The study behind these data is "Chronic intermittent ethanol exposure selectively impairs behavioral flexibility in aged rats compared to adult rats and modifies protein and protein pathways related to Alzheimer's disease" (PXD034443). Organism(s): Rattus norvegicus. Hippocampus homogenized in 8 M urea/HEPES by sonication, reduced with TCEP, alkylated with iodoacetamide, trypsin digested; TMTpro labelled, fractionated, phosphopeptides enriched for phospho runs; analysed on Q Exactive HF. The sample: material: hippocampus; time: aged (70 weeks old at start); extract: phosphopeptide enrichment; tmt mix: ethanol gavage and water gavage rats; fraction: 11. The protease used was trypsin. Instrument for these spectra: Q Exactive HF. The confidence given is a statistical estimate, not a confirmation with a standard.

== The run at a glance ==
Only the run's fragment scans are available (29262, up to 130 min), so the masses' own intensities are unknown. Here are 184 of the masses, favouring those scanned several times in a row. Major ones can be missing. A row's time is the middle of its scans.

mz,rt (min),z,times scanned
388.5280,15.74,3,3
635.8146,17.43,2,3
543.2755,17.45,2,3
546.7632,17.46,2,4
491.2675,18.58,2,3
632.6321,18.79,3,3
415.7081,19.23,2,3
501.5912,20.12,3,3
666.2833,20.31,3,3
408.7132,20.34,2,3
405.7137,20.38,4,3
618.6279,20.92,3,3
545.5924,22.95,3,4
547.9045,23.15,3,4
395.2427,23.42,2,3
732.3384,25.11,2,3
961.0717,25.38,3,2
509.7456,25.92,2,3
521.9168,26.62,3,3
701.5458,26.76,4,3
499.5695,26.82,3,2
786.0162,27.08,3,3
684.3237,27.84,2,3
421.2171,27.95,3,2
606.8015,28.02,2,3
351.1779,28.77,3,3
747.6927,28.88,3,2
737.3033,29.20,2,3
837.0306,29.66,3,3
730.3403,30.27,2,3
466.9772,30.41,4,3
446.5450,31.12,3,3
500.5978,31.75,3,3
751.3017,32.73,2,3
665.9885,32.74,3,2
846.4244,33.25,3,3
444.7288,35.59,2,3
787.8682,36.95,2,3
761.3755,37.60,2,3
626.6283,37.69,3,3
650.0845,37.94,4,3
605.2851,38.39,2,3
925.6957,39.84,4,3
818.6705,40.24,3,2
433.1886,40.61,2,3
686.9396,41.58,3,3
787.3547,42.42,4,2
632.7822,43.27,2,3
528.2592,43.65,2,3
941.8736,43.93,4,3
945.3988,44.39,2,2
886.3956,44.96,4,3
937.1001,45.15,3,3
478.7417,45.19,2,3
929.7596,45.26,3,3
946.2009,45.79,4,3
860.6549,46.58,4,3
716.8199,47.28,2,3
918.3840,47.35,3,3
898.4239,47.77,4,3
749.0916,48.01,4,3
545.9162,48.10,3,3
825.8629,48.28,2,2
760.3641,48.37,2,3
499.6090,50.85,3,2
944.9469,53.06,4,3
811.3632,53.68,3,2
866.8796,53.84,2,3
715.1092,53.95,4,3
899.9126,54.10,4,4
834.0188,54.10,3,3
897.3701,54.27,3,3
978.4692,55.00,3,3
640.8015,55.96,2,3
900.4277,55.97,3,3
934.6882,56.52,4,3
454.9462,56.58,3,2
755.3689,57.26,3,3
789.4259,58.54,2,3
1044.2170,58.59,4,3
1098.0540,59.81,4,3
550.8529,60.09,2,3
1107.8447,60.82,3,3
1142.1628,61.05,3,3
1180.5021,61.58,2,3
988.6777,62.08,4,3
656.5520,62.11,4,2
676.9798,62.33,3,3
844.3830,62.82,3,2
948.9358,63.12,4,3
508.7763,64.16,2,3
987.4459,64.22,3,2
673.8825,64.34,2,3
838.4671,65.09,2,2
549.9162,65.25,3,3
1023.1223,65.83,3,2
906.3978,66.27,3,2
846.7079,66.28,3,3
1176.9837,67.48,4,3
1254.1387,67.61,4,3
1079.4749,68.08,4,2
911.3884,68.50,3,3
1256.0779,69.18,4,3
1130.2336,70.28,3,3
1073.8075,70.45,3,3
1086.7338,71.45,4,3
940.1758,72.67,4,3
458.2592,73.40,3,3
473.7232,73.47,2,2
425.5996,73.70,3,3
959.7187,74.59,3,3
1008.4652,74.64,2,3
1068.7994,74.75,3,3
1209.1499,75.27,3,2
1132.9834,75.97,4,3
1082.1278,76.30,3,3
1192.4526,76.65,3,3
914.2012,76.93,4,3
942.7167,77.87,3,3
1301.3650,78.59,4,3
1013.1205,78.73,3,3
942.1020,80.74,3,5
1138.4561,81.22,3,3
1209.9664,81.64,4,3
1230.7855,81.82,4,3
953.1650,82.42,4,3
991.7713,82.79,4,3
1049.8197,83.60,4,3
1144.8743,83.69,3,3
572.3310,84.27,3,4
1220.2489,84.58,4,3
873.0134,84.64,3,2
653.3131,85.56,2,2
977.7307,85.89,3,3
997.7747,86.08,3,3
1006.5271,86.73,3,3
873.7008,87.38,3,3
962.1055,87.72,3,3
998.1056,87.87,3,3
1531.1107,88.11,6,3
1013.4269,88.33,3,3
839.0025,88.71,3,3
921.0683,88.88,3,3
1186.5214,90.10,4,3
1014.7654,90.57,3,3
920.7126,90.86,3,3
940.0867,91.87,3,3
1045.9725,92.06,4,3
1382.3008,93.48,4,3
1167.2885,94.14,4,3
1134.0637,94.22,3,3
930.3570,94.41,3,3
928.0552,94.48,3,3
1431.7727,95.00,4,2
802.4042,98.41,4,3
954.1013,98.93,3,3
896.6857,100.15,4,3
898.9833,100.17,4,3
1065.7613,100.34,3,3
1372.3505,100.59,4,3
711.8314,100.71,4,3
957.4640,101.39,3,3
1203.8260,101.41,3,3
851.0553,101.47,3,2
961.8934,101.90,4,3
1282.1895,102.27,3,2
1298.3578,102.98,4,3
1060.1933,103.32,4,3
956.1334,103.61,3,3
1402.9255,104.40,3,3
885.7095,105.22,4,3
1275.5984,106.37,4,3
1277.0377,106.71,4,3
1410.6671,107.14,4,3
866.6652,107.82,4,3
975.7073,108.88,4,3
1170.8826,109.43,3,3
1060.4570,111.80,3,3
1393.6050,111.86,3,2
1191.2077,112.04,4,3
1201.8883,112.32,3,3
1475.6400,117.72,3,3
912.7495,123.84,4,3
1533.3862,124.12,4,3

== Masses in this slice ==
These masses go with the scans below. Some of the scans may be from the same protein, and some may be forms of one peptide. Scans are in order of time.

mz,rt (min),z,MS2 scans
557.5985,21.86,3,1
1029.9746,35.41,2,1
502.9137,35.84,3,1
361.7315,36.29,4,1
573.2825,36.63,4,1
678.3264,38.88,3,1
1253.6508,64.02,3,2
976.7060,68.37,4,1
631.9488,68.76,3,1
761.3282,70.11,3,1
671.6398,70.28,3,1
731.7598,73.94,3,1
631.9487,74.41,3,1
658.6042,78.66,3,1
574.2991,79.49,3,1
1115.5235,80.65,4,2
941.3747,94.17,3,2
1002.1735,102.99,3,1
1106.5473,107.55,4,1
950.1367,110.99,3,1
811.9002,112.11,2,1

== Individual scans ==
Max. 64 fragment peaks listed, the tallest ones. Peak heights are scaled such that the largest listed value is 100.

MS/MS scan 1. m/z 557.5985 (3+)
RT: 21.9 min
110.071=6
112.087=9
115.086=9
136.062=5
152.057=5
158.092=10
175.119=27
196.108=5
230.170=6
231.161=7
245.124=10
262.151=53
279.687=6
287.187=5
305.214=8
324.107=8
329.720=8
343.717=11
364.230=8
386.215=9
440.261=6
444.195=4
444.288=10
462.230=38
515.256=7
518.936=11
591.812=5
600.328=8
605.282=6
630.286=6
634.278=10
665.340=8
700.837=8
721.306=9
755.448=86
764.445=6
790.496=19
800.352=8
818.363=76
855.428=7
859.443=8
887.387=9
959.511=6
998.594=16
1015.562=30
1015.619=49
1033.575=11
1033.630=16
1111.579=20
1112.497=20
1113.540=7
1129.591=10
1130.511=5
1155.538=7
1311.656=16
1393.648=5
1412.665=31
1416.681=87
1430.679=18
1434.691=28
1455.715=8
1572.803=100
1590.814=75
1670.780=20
Assigned peaks: b4-H3PO4 = 755.448; y8 = 818.363; y2 = 262.151; y4 = 462.230; y1 = 175.119; b8-H3PO4 = 1111.579; y11-H3PO4 = 1112.497; parent = 1670.780; b10-H3PO4 = 1311.656; b3++ = 343.717; y1-NH3 = 158.092; y6 = 634.278; y2-NH3 = 245.124; y9-H3PO4 = 887.387; immonium R-NH3 = 112.087; y7 = 721.306; y8-H2O = 800.352; tag ion = 305.214; b1++ = 231.161; b2++ = 279.687; b8++ = 605.282; b9-H3PO4++ = 591.812; y9-H3PO4++ = 444.195
Peptide: [TMTpro]-RPQS[Phospho]PSGDAESR, probability 0.99
From: Kelch repeat and BTB domain containing 11 (Kbtbd11, D4A5J1)

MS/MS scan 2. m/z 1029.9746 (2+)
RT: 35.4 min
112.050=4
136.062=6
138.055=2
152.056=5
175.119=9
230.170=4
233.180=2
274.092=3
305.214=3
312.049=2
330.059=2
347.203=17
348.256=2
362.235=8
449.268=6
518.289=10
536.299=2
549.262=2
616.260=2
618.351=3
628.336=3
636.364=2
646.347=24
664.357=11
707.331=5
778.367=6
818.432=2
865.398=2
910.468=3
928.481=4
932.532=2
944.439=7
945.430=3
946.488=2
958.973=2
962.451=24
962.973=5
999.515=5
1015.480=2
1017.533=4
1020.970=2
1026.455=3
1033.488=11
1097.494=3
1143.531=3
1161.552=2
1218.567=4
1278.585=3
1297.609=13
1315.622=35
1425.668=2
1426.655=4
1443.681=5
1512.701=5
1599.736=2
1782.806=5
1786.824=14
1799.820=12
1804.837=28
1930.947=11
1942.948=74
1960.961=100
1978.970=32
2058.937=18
Assigned peaks: y14 = 1315.622; y10 = 962.451; b4-H3PO4 = 646.347; parent = 2058.937; y3 = 347.203; y14-H2O = 1297.609; y11 = 1033.488; b3-H3PO4 = 518.289; y1 = 175.119; b1 = 362.235; y10-H2O = 944.439; b2 = 449.268; y8 = 778.367; b8-H3PO4 = 999.515; y7 = 707.331; y15 = 1443.681; y16-H3PO4 = 1512.701; y15-NH3 = 1426.655; b7-H3PO4 = 928.481; y13 = 1218.567; b8 = 1097.494; y12-H2O = 1143.531; y10-NH3 = 945.430; tag ion = 305.214; b7 = 1026.455; y15-H2O = 1425.668; y9 = 865.398; y5 = 549.262; y17-H3PO4 = 1599.736; y11-H2O = 1015.480; y12 = 1161.552; parent-H2O++ = 1020.970; b3 = 616.260
Peptide: [TMTpro]-GSS[Phospho]QPGQAPSAGTSDTAR, probability 0.99
From: Isoform 3 of Breast carcinoma-amplified sequence 1 homolog (Bcas1, Q3ZB98-3) (or a close relative)

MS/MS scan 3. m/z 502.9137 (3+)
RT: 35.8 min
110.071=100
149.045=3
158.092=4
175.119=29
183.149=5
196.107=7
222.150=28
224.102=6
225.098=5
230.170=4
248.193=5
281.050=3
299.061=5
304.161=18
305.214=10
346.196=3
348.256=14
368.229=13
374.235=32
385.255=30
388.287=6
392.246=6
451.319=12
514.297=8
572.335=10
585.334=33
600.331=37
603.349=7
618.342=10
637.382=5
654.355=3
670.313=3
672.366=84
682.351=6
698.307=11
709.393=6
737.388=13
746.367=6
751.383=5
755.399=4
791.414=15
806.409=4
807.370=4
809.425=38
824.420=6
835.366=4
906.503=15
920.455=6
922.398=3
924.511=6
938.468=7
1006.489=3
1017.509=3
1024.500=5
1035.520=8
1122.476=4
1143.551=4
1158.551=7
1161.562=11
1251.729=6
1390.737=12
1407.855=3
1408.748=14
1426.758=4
Assigned peaks: immonium H = 110.071; y6 = 672.366; y7 = 809.425; b3-H3PO4 = 600.331; y5 = 585.334; y3 = 385.255; y1 = 175.119; y7-H2O = 791.414; y3-NH3 = 368.229; b4-H3PO4 = 737.388; b3 = 698.307; tag ion = 305.214; y4 = 514.297; y9 = 1035.520; y8 = 938.468; b5-H3PO4 = 824.420; y8-H2O = 920.455; b7-H3PO4 = 1024.500; internal HS = 225.098; b4 = 835.366; y1-NH3 = 158.092; b7 = 1122.476; a4 = 807.370; b5 = 922.398; y6-H2O = 654.355; a3 = 670.313; y9-H2O = 1017.509
Peptide: [TMTpro]-S[Phospho]PEHSAEPIR, probability 0.99
From: Kinase D-interacting substrate of 220 kDa (Kidins220, Q9EQG6)

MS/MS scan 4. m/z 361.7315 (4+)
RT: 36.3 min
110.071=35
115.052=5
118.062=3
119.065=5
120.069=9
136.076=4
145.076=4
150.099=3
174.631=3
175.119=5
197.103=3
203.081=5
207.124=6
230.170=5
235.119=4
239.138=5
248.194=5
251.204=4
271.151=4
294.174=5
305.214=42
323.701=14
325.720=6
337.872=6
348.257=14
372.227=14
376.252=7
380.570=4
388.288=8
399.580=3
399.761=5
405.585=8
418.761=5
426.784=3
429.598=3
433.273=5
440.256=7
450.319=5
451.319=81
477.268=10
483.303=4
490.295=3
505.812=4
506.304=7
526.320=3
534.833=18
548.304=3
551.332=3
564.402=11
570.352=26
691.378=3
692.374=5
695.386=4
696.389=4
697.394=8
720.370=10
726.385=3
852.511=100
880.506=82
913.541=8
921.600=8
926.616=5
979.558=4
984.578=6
Assigned peaks: a6 = 852.511; b6 = 880.506; y1 = 451.319; tag ion = 305.214; immonium H = 110.071; y7++ = 534.833; a1 = 348.257; b4++ = 323.701; b5++ = 372.227; y2 = 564.402; b1 = 376.252; internal PH-CO = 207.124; b6+++ = 294.174; b2 = 433.273; y4++ = 399.761; internal PH = 235.119; internal GGR = 271.151; y7-NH3++ = 526.320; b3 = 490.295
Peptide: [TMTpro]-AGGRPHLK[TMTpro], probability 0.99
From: Phospholipid phosphatase-related protein type 2 (Plppr2, Q6W5G4)

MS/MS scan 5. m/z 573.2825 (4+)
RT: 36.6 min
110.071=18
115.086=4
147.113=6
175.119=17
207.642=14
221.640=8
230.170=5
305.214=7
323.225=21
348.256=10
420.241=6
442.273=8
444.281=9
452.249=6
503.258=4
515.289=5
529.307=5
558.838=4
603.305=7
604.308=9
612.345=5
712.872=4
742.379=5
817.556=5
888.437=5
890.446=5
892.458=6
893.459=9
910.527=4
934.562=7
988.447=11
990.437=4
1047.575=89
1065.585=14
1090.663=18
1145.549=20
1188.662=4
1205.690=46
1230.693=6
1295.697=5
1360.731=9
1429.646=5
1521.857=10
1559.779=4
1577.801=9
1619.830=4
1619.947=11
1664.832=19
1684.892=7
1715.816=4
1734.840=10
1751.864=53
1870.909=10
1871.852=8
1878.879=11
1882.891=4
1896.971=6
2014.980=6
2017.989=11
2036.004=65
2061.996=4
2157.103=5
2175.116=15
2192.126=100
Assigned peaks: no ion series assigned
Peptide: no confident match

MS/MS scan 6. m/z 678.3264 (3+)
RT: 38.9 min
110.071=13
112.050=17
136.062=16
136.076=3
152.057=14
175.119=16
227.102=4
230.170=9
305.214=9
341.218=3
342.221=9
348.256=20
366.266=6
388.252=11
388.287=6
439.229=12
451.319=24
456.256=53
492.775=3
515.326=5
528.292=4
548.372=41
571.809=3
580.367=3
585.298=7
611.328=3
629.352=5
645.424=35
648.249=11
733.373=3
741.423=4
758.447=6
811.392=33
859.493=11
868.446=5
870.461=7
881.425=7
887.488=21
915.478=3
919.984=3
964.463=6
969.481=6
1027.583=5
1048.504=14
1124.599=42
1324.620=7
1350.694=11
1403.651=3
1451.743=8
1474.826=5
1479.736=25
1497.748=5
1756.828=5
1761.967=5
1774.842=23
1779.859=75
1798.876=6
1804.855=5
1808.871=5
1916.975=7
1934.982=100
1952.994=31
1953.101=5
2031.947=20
Assigned peaks: y4 = 456.256; b8-H3PO4 = 1124.599; y7 = 811.392; b11-H3PO4 = 1479.736; b5 = 887.488; a1 = 348.256; y1 = 175.119; y10-H3PO4 = 1048.504; y4-NH3 = 439.229; a5 = 859.493; b10-H3PO4 = 1350.694; tag ion = 305.214; y5 = 585.298; b5-NH3 = 870.461; b4 = 758.447; b2-NH3 = 515.326; b4-NH3 = 741.423; b7++ = 528.292; b6++ = 492.775; y13-H3PO4 = 1403.651; b9-H3PO4++ = 611.328
Peptide: [TMTpro]-ARPEEPAS[Phospho]PEEPPSR, probability 0.99
From: Kelch repeat and BTB domain containing 11 (Kbtbd11, D4A5J1)

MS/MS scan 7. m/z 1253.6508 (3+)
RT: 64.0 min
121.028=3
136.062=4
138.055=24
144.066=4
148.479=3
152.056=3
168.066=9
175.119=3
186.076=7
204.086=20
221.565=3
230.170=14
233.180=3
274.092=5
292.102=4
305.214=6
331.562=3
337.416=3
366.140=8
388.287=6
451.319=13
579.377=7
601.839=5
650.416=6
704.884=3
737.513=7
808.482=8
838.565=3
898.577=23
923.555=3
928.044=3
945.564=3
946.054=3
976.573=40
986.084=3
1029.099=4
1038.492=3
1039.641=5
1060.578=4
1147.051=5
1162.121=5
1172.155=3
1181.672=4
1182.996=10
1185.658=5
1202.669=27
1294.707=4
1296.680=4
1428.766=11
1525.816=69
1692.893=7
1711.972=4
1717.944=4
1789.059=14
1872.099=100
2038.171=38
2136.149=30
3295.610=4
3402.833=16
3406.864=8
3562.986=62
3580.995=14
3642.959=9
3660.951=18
Assigned peaks: b9-H3PO4 = 1872.099; y12 = 1525.816; y7 = 976.573; b11-H3PO4 = 2136.149; y9 = 1202.669; b8 = 1789.059; y1 = 451.319; y11 = 1428.766; y5 = 808.482; b1 = 737.513; y2 = 579.377; tag ion = 305.214; y3 = 650.416; y9++ = 601.839; b4 = 1039.641; b2 = 838.565
Peptide: [TMTpro]-K[TMTpro]TSNSTEK[TMTpro]T[Phospho]PS[Phospho]PPEPEPAGTAQK[TMTpro], probability 0.90; else [TMTpro]-K[TMTpro]TSNS[Phospho]TEK[TMTpro]TPS[Phospho]PPEPEPAGTAQK[TMTpro], probability 0.05
From: a variant or close relative of Isoform 3 of Breast carcinoma-amplified sequence 1 homolog (Bcas1, Q3ZB98-3)

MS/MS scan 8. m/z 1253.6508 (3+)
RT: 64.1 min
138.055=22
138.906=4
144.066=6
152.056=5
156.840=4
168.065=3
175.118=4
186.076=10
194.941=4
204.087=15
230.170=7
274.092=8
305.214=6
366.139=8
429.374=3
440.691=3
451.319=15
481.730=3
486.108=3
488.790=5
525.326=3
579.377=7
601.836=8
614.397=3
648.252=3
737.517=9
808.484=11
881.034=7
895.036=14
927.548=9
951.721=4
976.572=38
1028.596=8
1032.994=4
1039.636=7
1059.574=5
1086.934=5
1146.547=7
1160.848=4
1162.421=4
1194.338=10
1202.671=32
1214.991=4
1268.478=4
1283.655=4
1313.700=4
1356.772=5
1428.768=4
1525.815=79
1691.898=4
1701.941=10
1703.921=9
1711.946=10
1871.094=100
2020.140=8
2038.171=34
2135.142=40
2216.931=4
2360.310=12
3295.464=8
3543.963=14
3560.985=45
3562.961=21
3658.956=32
Same precursor as scan 7 and at about the same time. Recurring here: that scan's y1, y2, y5, y7, y9, y9++, y11 and y12.
Assigned peaks: y12 = 1525.815; y7 = 976.572; y9 = 1202.671; y1 = 451.319; b8++ = 895.036; y5 = 808.484; b1 = 737.517; y9++ = 601.836; b4 = 1039.636; y2 = 579.377; tag ion = 305.214; y7++ = 488.790; y14-H3PO4 = 1691.898; y11 = 1428.768; y10-H2O = 1313.700
Peptide: [TMTpro]-K[TMTpro]TSNSTEK[TMTpro]T[Phospho]PS[Phospho]PPEPEPAGTAQK[TMTpro], probability 0.98
From: a variant or close relative of Isoform 3 of Breast carcinoma-amplified sequence 1 homolog (Bcas1, Q3ZB98-3)

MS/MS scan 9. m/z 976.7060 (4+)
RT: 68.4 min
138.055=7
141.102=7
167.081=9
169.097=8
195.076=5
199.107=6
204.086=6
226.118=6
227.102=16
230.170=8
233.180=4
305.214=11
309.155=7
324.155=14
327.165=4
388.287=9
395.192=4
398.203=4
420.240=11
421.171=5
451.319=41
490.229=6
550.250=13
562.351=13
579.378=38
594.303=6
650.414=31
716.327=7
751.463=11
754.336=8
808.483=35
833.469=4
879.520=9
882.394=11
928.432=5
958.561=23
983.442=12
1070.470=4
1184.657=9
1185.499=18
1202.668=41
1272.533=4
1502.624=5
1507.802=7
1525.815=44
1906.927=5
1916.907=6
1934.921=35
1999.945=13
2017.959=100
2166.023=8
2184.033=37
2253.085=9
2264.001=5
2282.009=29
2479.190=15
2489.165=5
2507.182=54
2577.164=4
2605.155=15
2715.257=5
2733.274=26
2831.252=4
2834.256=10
Assigned peaks: y12 = 1525.815; y1 = 451.319; y9 = 1202.668; y2 = 579.378; y5 = 808.483; y3 = 650.414; y7-H2O = 958.561; internal PPE = 324.155; y2-NH3 = 562.351; internal PPEPE = 550.250; b6 = 983.442; b1 = 420.240; b5 = 882.394; tag ion = 305.214; y4 = 751.463; y9-H2O = 1184.657; y6 = 879.520; b4 = 754.336; y12-H2O = 1507.802; b12-NH3 = 1916.907; internal PAG = 226.118; b3 = 594.303; internal PEPA = 395.192; internal PAGT = 327.165; b7 = 1070.470; internal PAGTA = 398.203
Peptide: [TMTpro]-DSSC[Carbamidomethyl]QTSNSTEK[TMTpro]T[Phospho]PS[Phospho]PPEPEPAGTAQK[TMTpro], probability 0.40; else [TMTpro]-DSSC[Carbamidomethyl]QTSNS[Phospho]TEK[TMTpro]TPS[Phospho]PPEPEPAGTAQK[TMTpro], probability 0.25; else [TMTpro]-DSSC[Carbamidomethyl]QTSNS[Phospho]TEK[TMTpro]T[Phospho]PSPPEPEPAGTAQK[TMTpro], probability 0.15; else [TMTpro]-DSSC[Carbamidomethyl]QTSNST[Phospho]EK[TMTpro]TPS[Phospho]PPEPEPAGTAQK[TMTpro], probability 0.10
From: a variant or close relative of Isoform 3 of Breast carcinoma-amplified sequence 1 homolog (Bcas1, Q3ZB98-3)

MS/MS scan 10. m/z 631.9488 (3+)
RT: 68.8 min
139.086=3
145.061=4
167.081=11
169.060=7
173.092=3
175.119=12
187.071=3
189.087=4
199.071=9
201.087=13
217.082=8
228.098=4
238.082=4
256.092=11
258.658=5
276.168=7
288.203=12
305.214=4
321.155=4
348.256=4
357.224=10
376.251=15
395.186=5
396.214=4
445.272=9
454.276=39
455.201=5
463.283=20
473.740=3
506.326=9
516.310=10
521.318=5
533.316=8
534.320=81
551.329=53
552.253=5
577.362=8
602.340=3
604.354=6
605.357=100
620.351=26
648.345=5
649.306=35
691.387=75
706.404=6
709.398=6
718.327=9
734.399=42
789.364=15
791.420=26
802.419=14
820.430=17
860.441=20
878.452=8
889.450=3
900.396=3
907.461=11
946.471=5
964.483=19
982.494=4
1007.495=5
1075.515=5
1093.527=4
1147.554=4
Assigned peaks: b4 = 605.357; b3 = 534.320; y5-H3PO4 = 551.329; b5 = 734.399; y4-H3PO4 = 454.276; y5 = 649.306; b6 = 791.420; b2 = 463.283; b7-H2O = 860.441; y7-H3PO4 = 789.364; b1 = 376.251; internal AE = 201.087; y2 = 288.203; y1 = 175.119; y3-H3PO4 = 357.224; b3-H2O = 516.310; y6-H3PO4 = 718.327; a3 = 506.326; b2-H2O = 445.272; internal SE-H2O = 199.071; b7 = 878.452; internal SE = 217.082; a4 = 577.362; y5-H3PO4++ = 276.168; internal EG-H2O = 169.060; a5 = 706.404; y4 = 552.253; y7-H3PO4++ = 395.186; y3 = 455.201; b8 = 1007.495; b10-H3PO4 = 1147.554; internal GS = 145.061; a1 = 348.256; internal SE-CO = 189.087; tag ion = 305.214; internal AE-CO = 173.092; internal EG = 187.071
Peptide: [TMTpro]-ASAAEGSEAS[Phospho]PPS[Phospho]LR, probability 0.99
From: Kelch repeat and BTB domain containing 11 (Kbtbd11, D4A5J1)

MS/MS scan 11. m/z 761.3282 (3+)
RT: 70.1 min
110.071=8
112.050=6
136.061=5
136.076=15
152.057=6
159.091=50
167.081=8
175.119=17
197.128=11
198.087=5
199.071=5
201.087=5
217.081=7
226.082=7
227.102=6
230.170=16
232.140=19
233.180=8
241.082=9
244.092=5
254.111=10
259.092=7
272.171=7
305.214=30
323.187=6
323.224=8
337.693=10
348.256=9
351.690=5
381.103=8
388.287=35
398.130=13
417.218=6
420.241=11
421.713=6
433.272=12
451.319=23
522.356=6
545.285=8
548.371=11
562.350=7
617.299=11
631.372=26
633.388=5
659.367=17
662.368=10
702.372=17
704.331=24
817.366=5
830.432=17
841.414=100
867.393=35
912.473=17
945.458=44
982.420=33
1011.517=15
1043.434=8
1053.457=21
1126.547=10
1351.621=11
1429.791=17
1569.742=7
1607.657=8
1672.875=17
Assigned peaks: no ion series assigned
Peptide: none found

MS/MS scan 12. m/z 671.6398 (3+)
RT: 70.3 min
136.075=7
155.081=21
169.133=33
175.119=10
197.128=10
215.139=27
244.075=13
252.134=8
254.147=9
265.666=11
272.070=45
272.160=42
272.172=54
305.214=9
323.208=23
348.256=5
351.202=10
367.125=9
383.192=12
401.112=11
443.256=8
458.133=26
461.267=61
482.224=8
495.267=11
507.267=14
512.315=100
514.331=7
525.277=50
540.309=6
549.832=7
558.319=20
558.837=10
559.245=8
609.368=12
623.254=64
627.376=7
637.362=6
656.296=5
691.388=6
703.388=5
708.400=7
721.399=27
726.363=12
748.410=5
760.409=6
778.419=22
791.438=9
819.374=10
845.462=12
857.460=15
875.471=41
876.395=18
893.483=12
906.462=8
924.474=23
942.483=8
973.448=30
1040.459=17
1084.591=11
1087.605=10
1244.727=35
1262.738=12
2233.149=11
Assigned peaks: y5 = 623.254; b2-H3PO4 = 461.267; y2 = 272.172; y5-H3PO4 = 525.277; y9-H3PO4 = 875.471; y9 = 973.448; y7-H3PO4 = 721.399; y8-H3PO4 = 778.419; b3-H3PO4 = 558.319; y8 = 876.395; b7 = 1040.459; y7 = 819.374; internal PGPV = 351.202; y1 = 175.119; internal GPV = 254.147; tag ion = 305.214; b2 = 559.245; internal PPATD = 482.224; internal PGP = 252.134; b7-H3PO4 = 942.483; b3 = 656.296
Peptide: [TMTpro]-SS[Phospho]PPATDPGPVPSS[Phospho]PR, probability 0.85; else [TMTpro]-S[Phospho]SPPATDPGPVPSS[Phospho]PR, probability 0.05; else [TMTpro]-SS[Phospho]PPATDPGPVPS[Phospho]SPR, probability 0.05
From: UBX domain-containing protein 1 (Ubxn1, Q499N6)

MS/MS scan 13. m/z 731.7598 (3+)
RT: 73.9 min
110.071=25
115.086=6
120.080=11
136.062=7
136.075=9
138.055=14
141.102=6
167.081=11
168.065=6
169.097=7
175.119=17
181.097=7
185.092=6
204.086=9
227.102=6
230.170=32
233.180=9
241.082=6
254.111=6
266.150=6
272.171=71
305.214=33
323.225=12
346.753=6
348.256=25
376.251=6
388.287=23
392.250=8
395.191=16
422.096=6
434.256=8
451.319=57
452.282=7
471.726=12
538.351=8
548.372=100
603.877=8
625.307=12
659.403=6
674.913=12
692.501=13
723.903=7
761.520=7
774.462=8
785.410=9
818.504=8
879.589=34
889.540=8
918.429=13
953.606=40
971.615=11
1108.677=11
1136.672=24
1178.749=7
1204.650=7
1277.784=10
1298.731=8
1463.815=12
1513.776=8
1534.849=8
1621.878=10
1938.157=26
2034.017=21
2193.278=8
Assigned peaks: y2 = 548.372; y1 = 451.319; b3-H3PO4 = 953.606; tag ion = 305.214; b8-H3PO4++ = 674.913; immonium F = 120.080; b7-H3PO4 = 1277.784; y5 = 818.504; b6-H3PO4++ = 603.877; y6 = 889.540; b10-H3PO4++ = 774.462; b1 = 452.282; b8++ = 723.903; y3-NH3 = 659.403
Peptide: [TMTpro]-FK[TMTpro]S[Phospho]PGVAAAQPK[TMTpro], probability 0.99
From: Electrogenic aspartate/glutamate antiporter SLC25A12, mitochondrial (Slc25a12, F1LX07)

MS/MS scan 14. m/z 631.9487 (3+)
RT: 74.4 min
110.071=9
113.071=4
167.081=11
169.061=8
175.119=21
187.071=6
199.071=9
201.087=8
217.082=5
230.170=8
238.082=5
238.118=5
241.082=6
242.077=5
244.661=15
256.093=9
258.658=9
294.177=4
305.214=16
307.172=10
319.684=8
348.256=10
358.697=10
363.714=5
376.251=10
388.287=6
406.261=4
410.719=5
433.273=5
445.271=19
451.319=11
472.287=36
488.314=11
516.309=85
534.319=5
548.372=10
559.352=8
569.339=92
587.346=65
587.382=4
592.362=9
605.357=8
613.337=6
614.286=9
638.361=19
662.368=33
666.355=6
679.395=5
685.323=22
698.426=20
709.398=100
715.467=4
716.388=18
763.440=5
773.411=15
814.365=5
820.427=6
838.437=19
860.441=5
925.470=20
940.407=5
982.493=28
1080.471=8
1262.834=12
Assigned peaks: y7-H3PO4 = 709.398; y5 = 569.339; b3-H3PO4 = 516.309; b4-H3PO4 = 587.346; y4 = 472.287; y10-H3PO4 = 982.493; b4 = 685.323; y1 = 175.119; y9-H3PO4 = 925.470; y8-H3PO4 = 838.437; b2-H3PO4 = 445.271; y6-H3PO4 = 638.361; b5-H3PO4 = 716.388; tag ion = 305.214; b6-H3PO4 = 773.411; a1 = 348.256; b1 = 376.251; b3 = 614.286; internal SE-H2O = 199.071; y6-H3PO4++ = 319.684; internal EG-H2O = 169.061; internal AE = 201.087; y10 = 1080.471; internal EG = 187.071; b5 = 814.365; internal SE = 217.082; b7-H2O = 940.407; b7-H3PO4 = 860.441
Peptide: [TMTpro]-AS[Phospho]AAEGSEAS[Phospho]PPSLR, probability 0.99
From: Kelch repeat and BTB domain containing 11 (Kbtbd11, D4A5J1)

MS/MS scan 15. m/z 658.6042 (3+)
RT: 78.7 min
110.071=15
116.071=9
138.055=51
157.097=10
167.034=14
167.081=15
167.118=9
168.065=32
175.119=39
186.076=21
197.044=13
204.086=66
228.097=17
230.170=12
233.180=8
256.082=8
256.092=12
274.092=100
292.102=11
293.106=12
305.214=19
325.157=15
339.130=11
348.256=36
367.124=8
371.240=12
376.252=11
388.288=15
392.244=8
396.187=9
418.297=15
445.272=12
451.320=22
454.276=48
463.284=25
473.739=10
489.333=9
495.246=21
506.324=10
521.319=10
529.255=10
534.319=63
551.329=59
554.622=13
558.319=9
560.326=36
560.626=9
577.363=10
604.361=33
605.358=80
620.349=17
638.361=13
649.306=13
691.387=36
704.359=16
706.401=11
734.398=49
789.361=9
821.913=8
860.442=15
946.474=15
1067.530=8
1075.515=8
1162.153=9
Relative to scan 10, the neutral mass is about 79.97 Da heavier. The peaks in common include that scan's b1, b2, b3, b4, b5, y1 and y5.
Assigned peaks: b4 = 605.358; b3 = 534.319; y5-H3PO4 = 551.329; b5 = 734.398; y4-H3PO4 = 454.276; y1 = 175.119; a1 = 348.256; b2 = 463.284; tag ion = 305.214; y5++ = 325.157; b7-H3PO4 = 860.442; y5 = 649.306; b2-H2O = 445.272; b1 = 376.252; a5 = 706.401; a4 = 577.363; a3 = 506.324; y7-H3PO4 = 789.361
Peptide: [TMTpro]-ASAAEGS[Phospho]EAS[Phospho]PPS[Phospho]LR, probability 0.98
From: Kelch repeat and BTB domain containing 11 (Kbtbd11, D4A5J1)

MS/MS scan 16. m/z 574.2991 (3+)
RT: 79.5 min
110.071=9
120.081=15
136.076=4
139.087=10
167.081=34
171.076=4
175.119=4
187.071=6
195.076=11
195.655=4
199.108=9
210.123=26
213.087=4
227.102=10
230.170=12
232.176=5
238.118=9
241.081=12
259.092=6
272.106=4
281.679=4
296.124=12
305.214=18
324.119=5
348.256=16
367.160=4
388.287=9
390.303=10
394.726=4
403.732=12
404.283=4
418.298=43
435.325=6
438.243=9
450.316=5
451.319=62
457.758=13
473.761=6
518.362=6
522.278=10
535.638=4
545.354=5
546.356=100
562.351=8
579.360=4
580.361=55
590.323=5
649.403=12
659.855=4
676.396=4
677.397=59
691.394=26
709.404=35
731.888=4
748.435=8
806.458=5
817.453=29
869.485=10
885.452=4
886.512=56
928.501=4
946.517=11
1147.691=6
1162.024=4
Assigned peaks: b2 = 546.356; y1 = 451.319; b3 = 677.397; y2 = 580.361; b1 = 418.298; y3 = 709.404; b5-H3PO4 = 817.453; y3-H2O = 691.394; tag ion = 305.214; internal EE-H2O = 241.081; y4++ = 403.732; a3 = 649.403; y6-H3PO4 = 946.517; a1 = 390.303; internal PE = 227.102; y5-H3PO4++ = 438.243; internal PE-CO = 199.108; b4 = 748.435; y2-H2O = 562.351; a2 = 518.362; internal EE = 259.092; y6-H3PO4++ = 473.761; y4 = 806.458; y4-H2O++ = 394.726; y2-H2O++ = 281.679
Peptide: [TMTpro]-LQMAS[Phospho]PEEK[TMTpro], probability 0.99
From: PCI domain-containing protein 2 (Pcid2, A0ABK0LYJ9)

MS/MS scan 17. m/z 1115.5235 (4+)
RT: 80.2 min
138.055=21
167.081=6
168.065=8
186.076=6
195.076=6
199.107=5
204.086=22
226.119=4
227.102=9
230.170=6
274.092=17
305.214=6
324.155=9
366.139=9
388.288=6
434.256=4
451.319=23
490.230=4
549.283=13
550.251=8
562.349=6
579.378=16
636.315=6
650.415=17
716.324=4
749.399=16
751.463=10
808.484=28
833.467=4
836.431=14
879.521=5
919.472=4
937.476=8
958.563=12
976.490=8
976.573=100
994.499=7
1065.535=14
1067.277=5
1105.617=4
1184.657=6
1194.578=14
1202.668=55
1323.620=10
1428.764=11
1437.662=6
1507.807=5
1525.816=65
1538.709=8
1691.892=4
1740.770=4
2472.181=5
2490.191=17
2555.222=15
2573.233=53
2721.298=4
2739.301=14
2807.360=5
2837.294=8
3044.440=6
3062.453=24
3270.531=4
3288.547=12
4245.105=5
Assigned peaks: y7 = 976.573; y12 = 1525.816; y9 = 1202.668; y5 = 808.484; y1 = 451.319; y3 = 650.415; y2 = 579.378; b4 = 749.399; b5 = 836.431; b8 = 1065.535; b9 = 1194.578; b2 = 549.283; y7-H2O = 958.563; y11 = 1428.764; b10 = 1323.620; y4 = 751.463; internal PE = 227.102; internal PPE = 324.155; b6 = 937.476; internal PPEPE = 550.251; b12 = 1538.709; b7-H2O = 976.490; b7 = 994.499; y2-NH3 = 562.349; tag ion = 305.214; b11 = 1437.662; b3 = 636.315; y9-H2O = 1184.657; internal PE-CO = 199.107; y12-H2O = 1507.807; b18-NH3 = 2472.181; y6 = 879.521; y8 = 1105.617; internal PAG = 226.119; b1 = 434.256; y14-H3PO4 = 1691.892; b6-H2O = 919.472
Peptide: [TMTpro]-EDSLSTGAEENTSNSTEK[TMTpro]T[Phospho]PS[Phospho]PPEPEPAGTAQK[TMTpro], probability 0.35; else [TMTpro]-EDSLSTGAEENTS[Phospho]NSTEK[TMTpro]TPS[Phospho]PPEPEPAGTAQK[TMTpro], probability 0.20; else [TMTpro]-EDSLSTGAEENTSNS[Phospho]TEK[TMTpro]TPS[Phospho]PPEPEPAGTAQK[TMTpro], probability 0.20; else [TMTpro]-EDSLSTGAEENTSNST[Phospho]EK[TMTpro]TPS[Phospho]PPEPEPAGTAQK[TMTpro], probability 0.10
From: Isoform 3 of Breast carcinoma-amplified sequence 1 homolog (Bcas1, Q3ZB98-3)

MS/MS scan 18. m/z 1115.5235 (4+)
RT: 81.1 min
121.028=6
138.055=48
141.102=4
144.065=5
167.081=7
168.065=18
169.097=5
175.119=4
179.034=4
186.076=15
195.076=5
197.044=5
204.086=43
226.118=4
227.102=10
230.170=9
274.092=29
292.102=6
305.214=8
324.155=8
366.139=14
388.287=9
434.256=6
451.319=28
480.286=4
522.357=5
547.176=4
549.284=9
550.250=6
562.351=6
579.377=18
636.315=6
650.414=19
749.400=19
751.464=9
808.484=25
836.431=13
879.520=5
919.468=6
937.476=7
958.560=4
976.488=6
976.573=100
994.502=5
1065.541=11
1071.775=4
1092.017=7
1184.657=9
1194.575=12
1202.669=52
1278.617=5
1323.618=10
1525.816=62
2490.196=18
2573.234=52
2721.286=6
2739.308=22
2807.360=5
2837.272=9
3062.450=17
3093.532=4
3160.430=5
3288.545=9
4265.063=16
Assigned peaks: y7 = 976.573; y12 = 1525.816; y9 = 1202.669; y1 = 451.319; y5 = 808.484; y3 = 650.414; b4 = 749.400; y2 = 579.377; b5 = 836.431; b9 = 1194.575; b8 = 1065.541; b10 = 1323.618; internal PE = 227.102; y9-H2O = 1184.657; b2 = 549.284; y4 = 751.464; internal PPE = 324.155; tag ion = 305.214; b6 = 937.476; b6-H2O = 919.468; y2-NH3 = 562.351; b1 = 434.256; b3 = 636.315; internal PPEPE = 550.250; b7-H2O = 976.488; y6 = 879.520; b7 = 994.502; internal PA = 169.097; internal PAG = 226.118; y7-H2O = 958.560; internal PA-CO = 141.102
Peptide: [TMTpro]-EDSLSTGAEENTSNSTEK[TMTpro]T[Phospho]PS[Phospho]PPEPEPAGTAQK[TMTpro], probability 0.20; else [TMTpro]-EDSLSTGAEENTS[Phospho]NSTEK[TMTpro]TPS[Phospho]PPEPEPAGTAQK[TMTpro], probability 0.15; else [TMTpro]-EDSLSTGAEENTSNS[Phospho]TEK[TMTpro]TPS[Phospho]PPEPEPAGTAQK[TMTpro], probability 0.10; else [TMTpro]-EDSLSTGAEENTS[Phospho]NSTEK[TMTpro]T[Phospho]PSPPEPEPAGTAQK[TMTpro], probability 0.10
From: Isoform 3 of Breast carcinoma-amplified sequence 1 homolog (Bcas1, Q3ZB98-3), if the peptide is right

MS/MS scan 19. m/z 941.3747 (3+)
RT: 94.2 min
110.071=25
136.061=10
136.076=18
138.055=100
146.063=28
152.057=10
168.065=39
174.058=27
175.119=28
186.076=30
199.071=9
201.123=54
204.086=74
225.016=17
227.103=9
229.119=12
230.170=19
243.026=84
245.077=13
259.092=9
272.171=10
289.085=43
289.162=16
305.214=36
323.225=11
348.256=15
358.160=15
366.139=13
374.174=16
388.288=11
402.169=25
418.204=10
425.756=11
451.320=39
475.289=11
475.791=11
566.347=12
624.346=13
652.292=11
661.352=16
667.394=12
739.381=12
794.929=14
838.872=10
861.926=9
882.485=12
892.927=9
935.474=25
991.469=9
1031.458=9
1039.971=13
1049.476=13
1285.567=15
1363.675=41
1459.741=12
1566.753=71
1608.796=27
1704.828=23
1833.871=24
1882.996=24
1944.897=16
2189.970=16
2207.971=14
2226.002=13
Assigned peaks: b2 = 289.085; tag ion = 305.214; a1 = 146.063; y1 = 175.119; b1 = 174.058; b3 = 402.169; a3 = 374.174; y9-H3PO4++ = 661.352; y2 = 289.162; y5++ isotope = 475.791; y4++ = 425.756; y5++ = 475.289; y3 = 418.204
Peptide: [Acetyl]-MDIEDEENMSS[Phospho]SS[Phospho]TDVK[TMTpro]ENR, probability 0.20; else [Acetyl]-MDIEDEENMSS[Phospho]S[Phospho]STDVK[TMTpro]ENR, probability 0.20; else [Acetyl]-MDIEDEENMS[Phospho]SS[Phospho]STDVK[TMTpro]ENR, probability 0.20; else [Acetyl]-MDIEDEENMS[Phospho]SSS[Phospho]TDVK[TMTpro]ENR, probability 0.20
From: Adenosine deaminase, RNA-specific, B1, isoform CRA_b (Adarb1, A6JK92), if the peptide is right

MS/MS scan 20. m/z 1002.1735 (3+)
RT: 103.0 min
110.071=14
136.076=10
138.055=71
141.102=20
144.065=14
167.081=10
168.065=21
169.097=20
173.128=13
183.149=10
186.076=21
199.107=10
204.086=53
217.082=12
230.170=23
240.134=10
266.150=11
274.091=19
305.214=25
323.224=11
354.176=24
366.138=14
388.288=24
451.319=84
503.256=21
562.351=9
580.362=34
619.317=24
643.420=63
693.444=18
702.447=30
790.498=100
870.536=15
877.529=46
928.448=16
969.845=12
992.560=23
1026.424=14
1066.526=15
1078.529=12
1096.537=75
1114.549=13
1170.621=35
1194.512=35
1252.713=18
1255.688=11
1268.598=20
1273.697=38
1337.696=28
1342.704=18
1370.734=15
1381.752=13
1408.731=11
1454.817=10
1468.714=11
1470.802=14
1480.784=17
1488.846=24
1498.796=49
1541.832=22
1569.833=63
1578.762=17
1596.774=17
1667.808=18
Assigned peaks: y4 = 790.498; y1 = 451.319; b3-H3PO4 = 643.420; b11-H3PO4 = 1569.833; b10-H3PO4 = 1498.796; y5 = 877.529; y9-CH4SO = 1273.697; b7-H3PO4 = 1170.621; y2 = 580.362; y9 = 1337.696; tag ion = 305.214; y6 = 992.560; internal AP = 169.097; internal AP-CO = 141.102; b7 = 1268.598; b11 = 1667.808; y3 = 693.444; b10-H2O = 1578.762; b10 = 1596.774; b9-H3PO4 = 1370.734; b9 = 1468.714; y10 = 1408.731; internal PT = 199.107; y2-H2O = 562.351
Peptide: [TMTpro]-RLS[Phospho]PWEDLSQAPTM[Oxidation]DSPLEK[TMTpro], probability 0.99
From: Phospholipid phosphatase-related protein type 2 (Plppr2, Q6W5G4)

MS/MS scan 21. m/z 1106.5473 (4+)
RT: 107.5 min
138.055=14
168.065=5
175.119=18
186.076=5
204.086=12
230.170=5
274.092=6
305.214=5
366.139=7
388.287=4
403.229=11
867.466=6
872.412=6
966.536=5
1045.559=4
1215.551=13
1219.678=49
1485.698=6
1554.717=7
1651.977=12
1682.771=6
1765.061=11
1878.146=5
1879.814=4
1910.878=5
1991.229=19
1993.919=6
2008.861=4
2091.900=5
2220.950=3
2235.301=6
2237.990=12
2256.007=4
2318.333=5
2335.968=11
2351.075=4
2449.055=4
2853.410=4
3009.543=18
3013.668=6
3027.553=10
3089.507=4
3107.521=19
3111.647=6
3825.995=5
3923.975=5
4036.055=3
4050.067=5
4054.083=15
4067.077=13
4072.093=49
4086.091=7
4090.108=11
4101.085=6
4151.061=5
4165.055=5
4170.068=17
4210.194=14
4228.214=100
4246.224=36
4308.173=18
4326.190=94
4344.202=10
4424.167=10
Assigned peaks: no ion series assigned
Peptide: unknown

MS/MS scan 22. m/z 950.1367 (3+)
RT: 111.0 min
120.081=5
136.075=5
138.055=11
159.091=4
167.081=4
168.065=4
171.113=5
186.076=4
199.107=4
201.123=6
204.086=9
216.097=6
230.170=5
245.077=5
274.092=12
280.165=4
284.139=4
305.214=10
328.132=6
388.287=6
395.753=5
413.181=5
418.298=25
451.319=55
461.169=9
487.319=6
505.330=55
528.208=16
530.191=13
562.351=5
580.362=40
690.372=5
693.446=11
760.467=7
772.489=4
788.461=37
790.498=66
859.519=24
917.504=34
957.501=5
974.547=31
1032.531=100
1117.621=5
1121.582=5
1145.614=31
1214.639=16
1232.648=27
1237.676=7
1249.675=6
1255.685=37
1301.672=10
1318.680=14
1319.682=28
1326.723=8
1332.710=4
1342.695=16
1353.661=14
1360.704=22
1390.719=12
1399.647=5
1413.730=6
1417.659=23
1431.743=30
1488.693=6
Against scan 20, the neutral mass is about 156.11 Da lighter. Recurring here: that scan's y1, y2, y3 and y4.
Assigned peaks: b6 = 1032.531; y4 = 790.498; b2 = 505.330; y1 = 451.319; y2 = 580.362; b4 = 788.461; b5 = 917.504; y6-H3PO4 = 974.547; b7 = 1145.614; b10 = 1431.743; y9-H3PO4 = 1319.682; b8 = 1232.648; b1 = 418.298; y5-H3PO4 = 859.519; y9 = 1417.659; b9 = 1360.704; b9-H2O = 1342.695; b8-H2O = 1214.639; internal PWED = 528.208; y9-CH4SO = 1353.661; y10-H3PO4 = 1390.719; y3 = 693.446; tag ion = 305.214; internal PTM[Oxidation]D = 461.169; a4 = 760.467; internal SQ = 216.097; b10-H2O = 1413.730; b2-H2O = 487.319; internal LS = 201.123; y10 = 1488.693; internal PWE = 413.181; a7 = 1117.621; internal ED = 245.077; y2-H2O = 562.351; y5 = 957.501; y7-H3PO4 = 1121.582; y4++ = 395.753; y9-H2O = 1399.647; internal PT-CO = 171.113; a9 = 1332.710; internal PW = 284.139; internal PT = 199.107; immonium W = 159.091; y4-H2O = 772.489
Peptide: [TMTpro]-LSPWEDLSQAPTM[Oxidation]DS[Phospho]PLEK[TMTpro], probability 0.99
From: Phospholipid phosphatase-related protein type 2 (Plppr2, Q6W5G4)

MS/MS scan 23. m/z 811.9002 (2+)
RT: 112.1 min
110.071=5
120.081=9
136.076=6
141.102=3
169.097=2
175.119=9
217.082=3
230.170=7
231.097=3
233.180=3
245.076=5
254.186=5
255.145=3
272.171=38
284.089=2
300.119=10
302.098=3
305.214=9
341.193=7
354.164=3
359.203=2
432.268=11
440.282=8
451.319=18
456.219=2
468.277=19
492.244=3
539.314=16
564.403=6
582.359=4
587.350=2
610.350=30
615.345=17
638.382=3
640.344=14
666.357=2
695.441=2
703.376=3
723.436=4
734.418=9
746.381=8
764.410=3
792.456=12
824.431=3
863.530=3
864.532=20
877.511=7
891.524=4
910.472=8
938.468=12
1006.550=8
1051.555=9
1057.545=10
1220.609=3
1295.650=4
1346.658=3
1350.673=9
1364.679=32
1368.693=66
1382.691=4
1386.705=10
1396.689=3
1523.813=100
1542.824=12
Assigned peaks: y2 = 272.171; b1 = 468.277; b2 = 615.345; y9-H3PO4 = 1057.545; y1 = 175.119; immonium F = 120.081; a3 = 734.418; tag ion = 305.214; y8-H3PO4 = 910.472; a1 = 440.282; y3-H3PO4 = 341.193; immonium Y = 136.076; y2-NH3 = 255.145; a2 = 587.350; y4-H3PO4 = 456.219; y6-H3PO4 = 666.357
Peptide: [TMTpro]-YFFPPLDS[Phospho]PR, probability 0.99
From: Nucleoporin SEH1 (Seh1l, A0A8I6GIZ4)

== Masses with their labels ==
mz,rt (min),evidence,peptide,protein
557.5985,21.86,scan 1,[TMTpro]-RPQS[Phospho]PSGDAESR,Kbtbd11
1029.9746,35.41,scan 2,[TMTpro]-GSS[Phospho]QPGQAPSAGTSDTAR,Bcas1 (or a close relative)
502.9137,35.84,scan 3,[TMTpro]-S[Phospho]PEHSAEPIR,Kidins220
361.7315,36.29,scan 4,[TMTpro]-AGGRPHLK[TMTpro],Plppr2
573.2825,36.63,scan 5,unknown,-
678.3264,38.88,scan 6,[TMTpro]-ARPEEPAS[Phospho]PEEPPSR,Kbtbd11
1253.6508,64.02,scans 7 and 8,[TMTpro]-K[TMTpro]TSNSTEK[TMTpro]T[Phospho]PS[Phospho]PPEPEPAGTAQK[TMTpro],a variant or close relative of Bcas1
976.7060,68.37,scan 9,[TMTpro]-DSSC[Carbamidomethyl]QTSNSTEK[TMTpro]T[Phospho]PS[Phospho]PPEPEPAGTAQK[TMTpro] (site uncertain),a variant or close relative of Bcas1
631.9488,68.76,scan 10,[TMTpro]-ASAAEGSEAS[Phospho]PPS[Phospho]LR,Kbtbd11
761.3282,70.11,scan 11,unknown,-
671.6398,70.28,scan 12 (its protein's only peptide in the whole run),[TMTpro]-SS[Phospho]PPATDPGPVPSS[Phospho]PR (site uncertain),Ubxn1 (rests on one peptide)
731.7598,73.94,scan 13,[TMTpro]-FK[TMTpro]S[Phospho]PGVAAAQPK[TMTpro],Slc25a12
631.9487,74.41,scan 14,[TMTpro]-AS[Phospho]AAEGSEAS[Phospho]PPSLR,Kbtbd11
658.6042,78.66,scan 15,[TMTpro]-ASAAEGS[Phospho]EAS[Phospho]PPS[Phospho]LR,Kbtbd11
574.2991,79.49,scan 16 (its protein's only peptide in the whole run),[TMTpro]-LQMAS[Phospho]PEEK[TMTpro],Pcid2 (rests on one peptide)
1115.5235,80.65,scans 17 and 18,[TMTpro]-EDSLSTGAEENTSNSTEK[TMTpro]T[Phospho]PS[Phospho]PPEPEPAGTAQK[TMTpro] (site uncertain),Bcas1
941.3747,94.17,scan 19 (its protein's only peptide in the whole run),[Acetyl]-MDIEDEENMSS[Phospho]SS[Phospho]TDVK[TMTpro]ENR (only a guess),"Adarb1, if the peptide is right (rests on one peptide)"
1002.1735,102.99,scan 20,[TMTpro]-RLS[Phospho]PWEDLSQAPTM[Oxidation]DSPLEK[TMTpro],Plppr2
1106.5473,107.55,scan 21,unknown,-
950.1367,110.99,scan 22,[TMTpro]-LSPWEDLSQAPTM[Oxidation]DS[Phospho]PLEK[TMTpro],Plppr2
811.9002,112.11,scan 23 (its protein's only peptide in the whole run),[TMTpro]-YFFPPLDS[Phospho]PR,Seh1l (rests on one peptide)

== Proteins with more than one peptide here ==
- Scans 1, 6, 10, 14 and 15: 3 peptides of Kelch repeat and BTB domain containing 11 (Kbtbd11, D4A5J1). These scans cover residues 61-75, 100-114 and 317-328 of its 633 residues.
- Scans 2, 7, 8, 9 and 17: 4 peptides of Isoform 3 of Breast carcinoma-amplified sequence 1 homolog (Bcas1, Q3ZB98-3) or of its close relatives. Scan 18 may belong here too.
- Scans 4, 20 and 22: 3 peptides of Phospholipid phosphatase-related protein type 2 (Plppr2, Q6W5G4). These scans cover residues 2-9 and 297-316 of its 343 residues.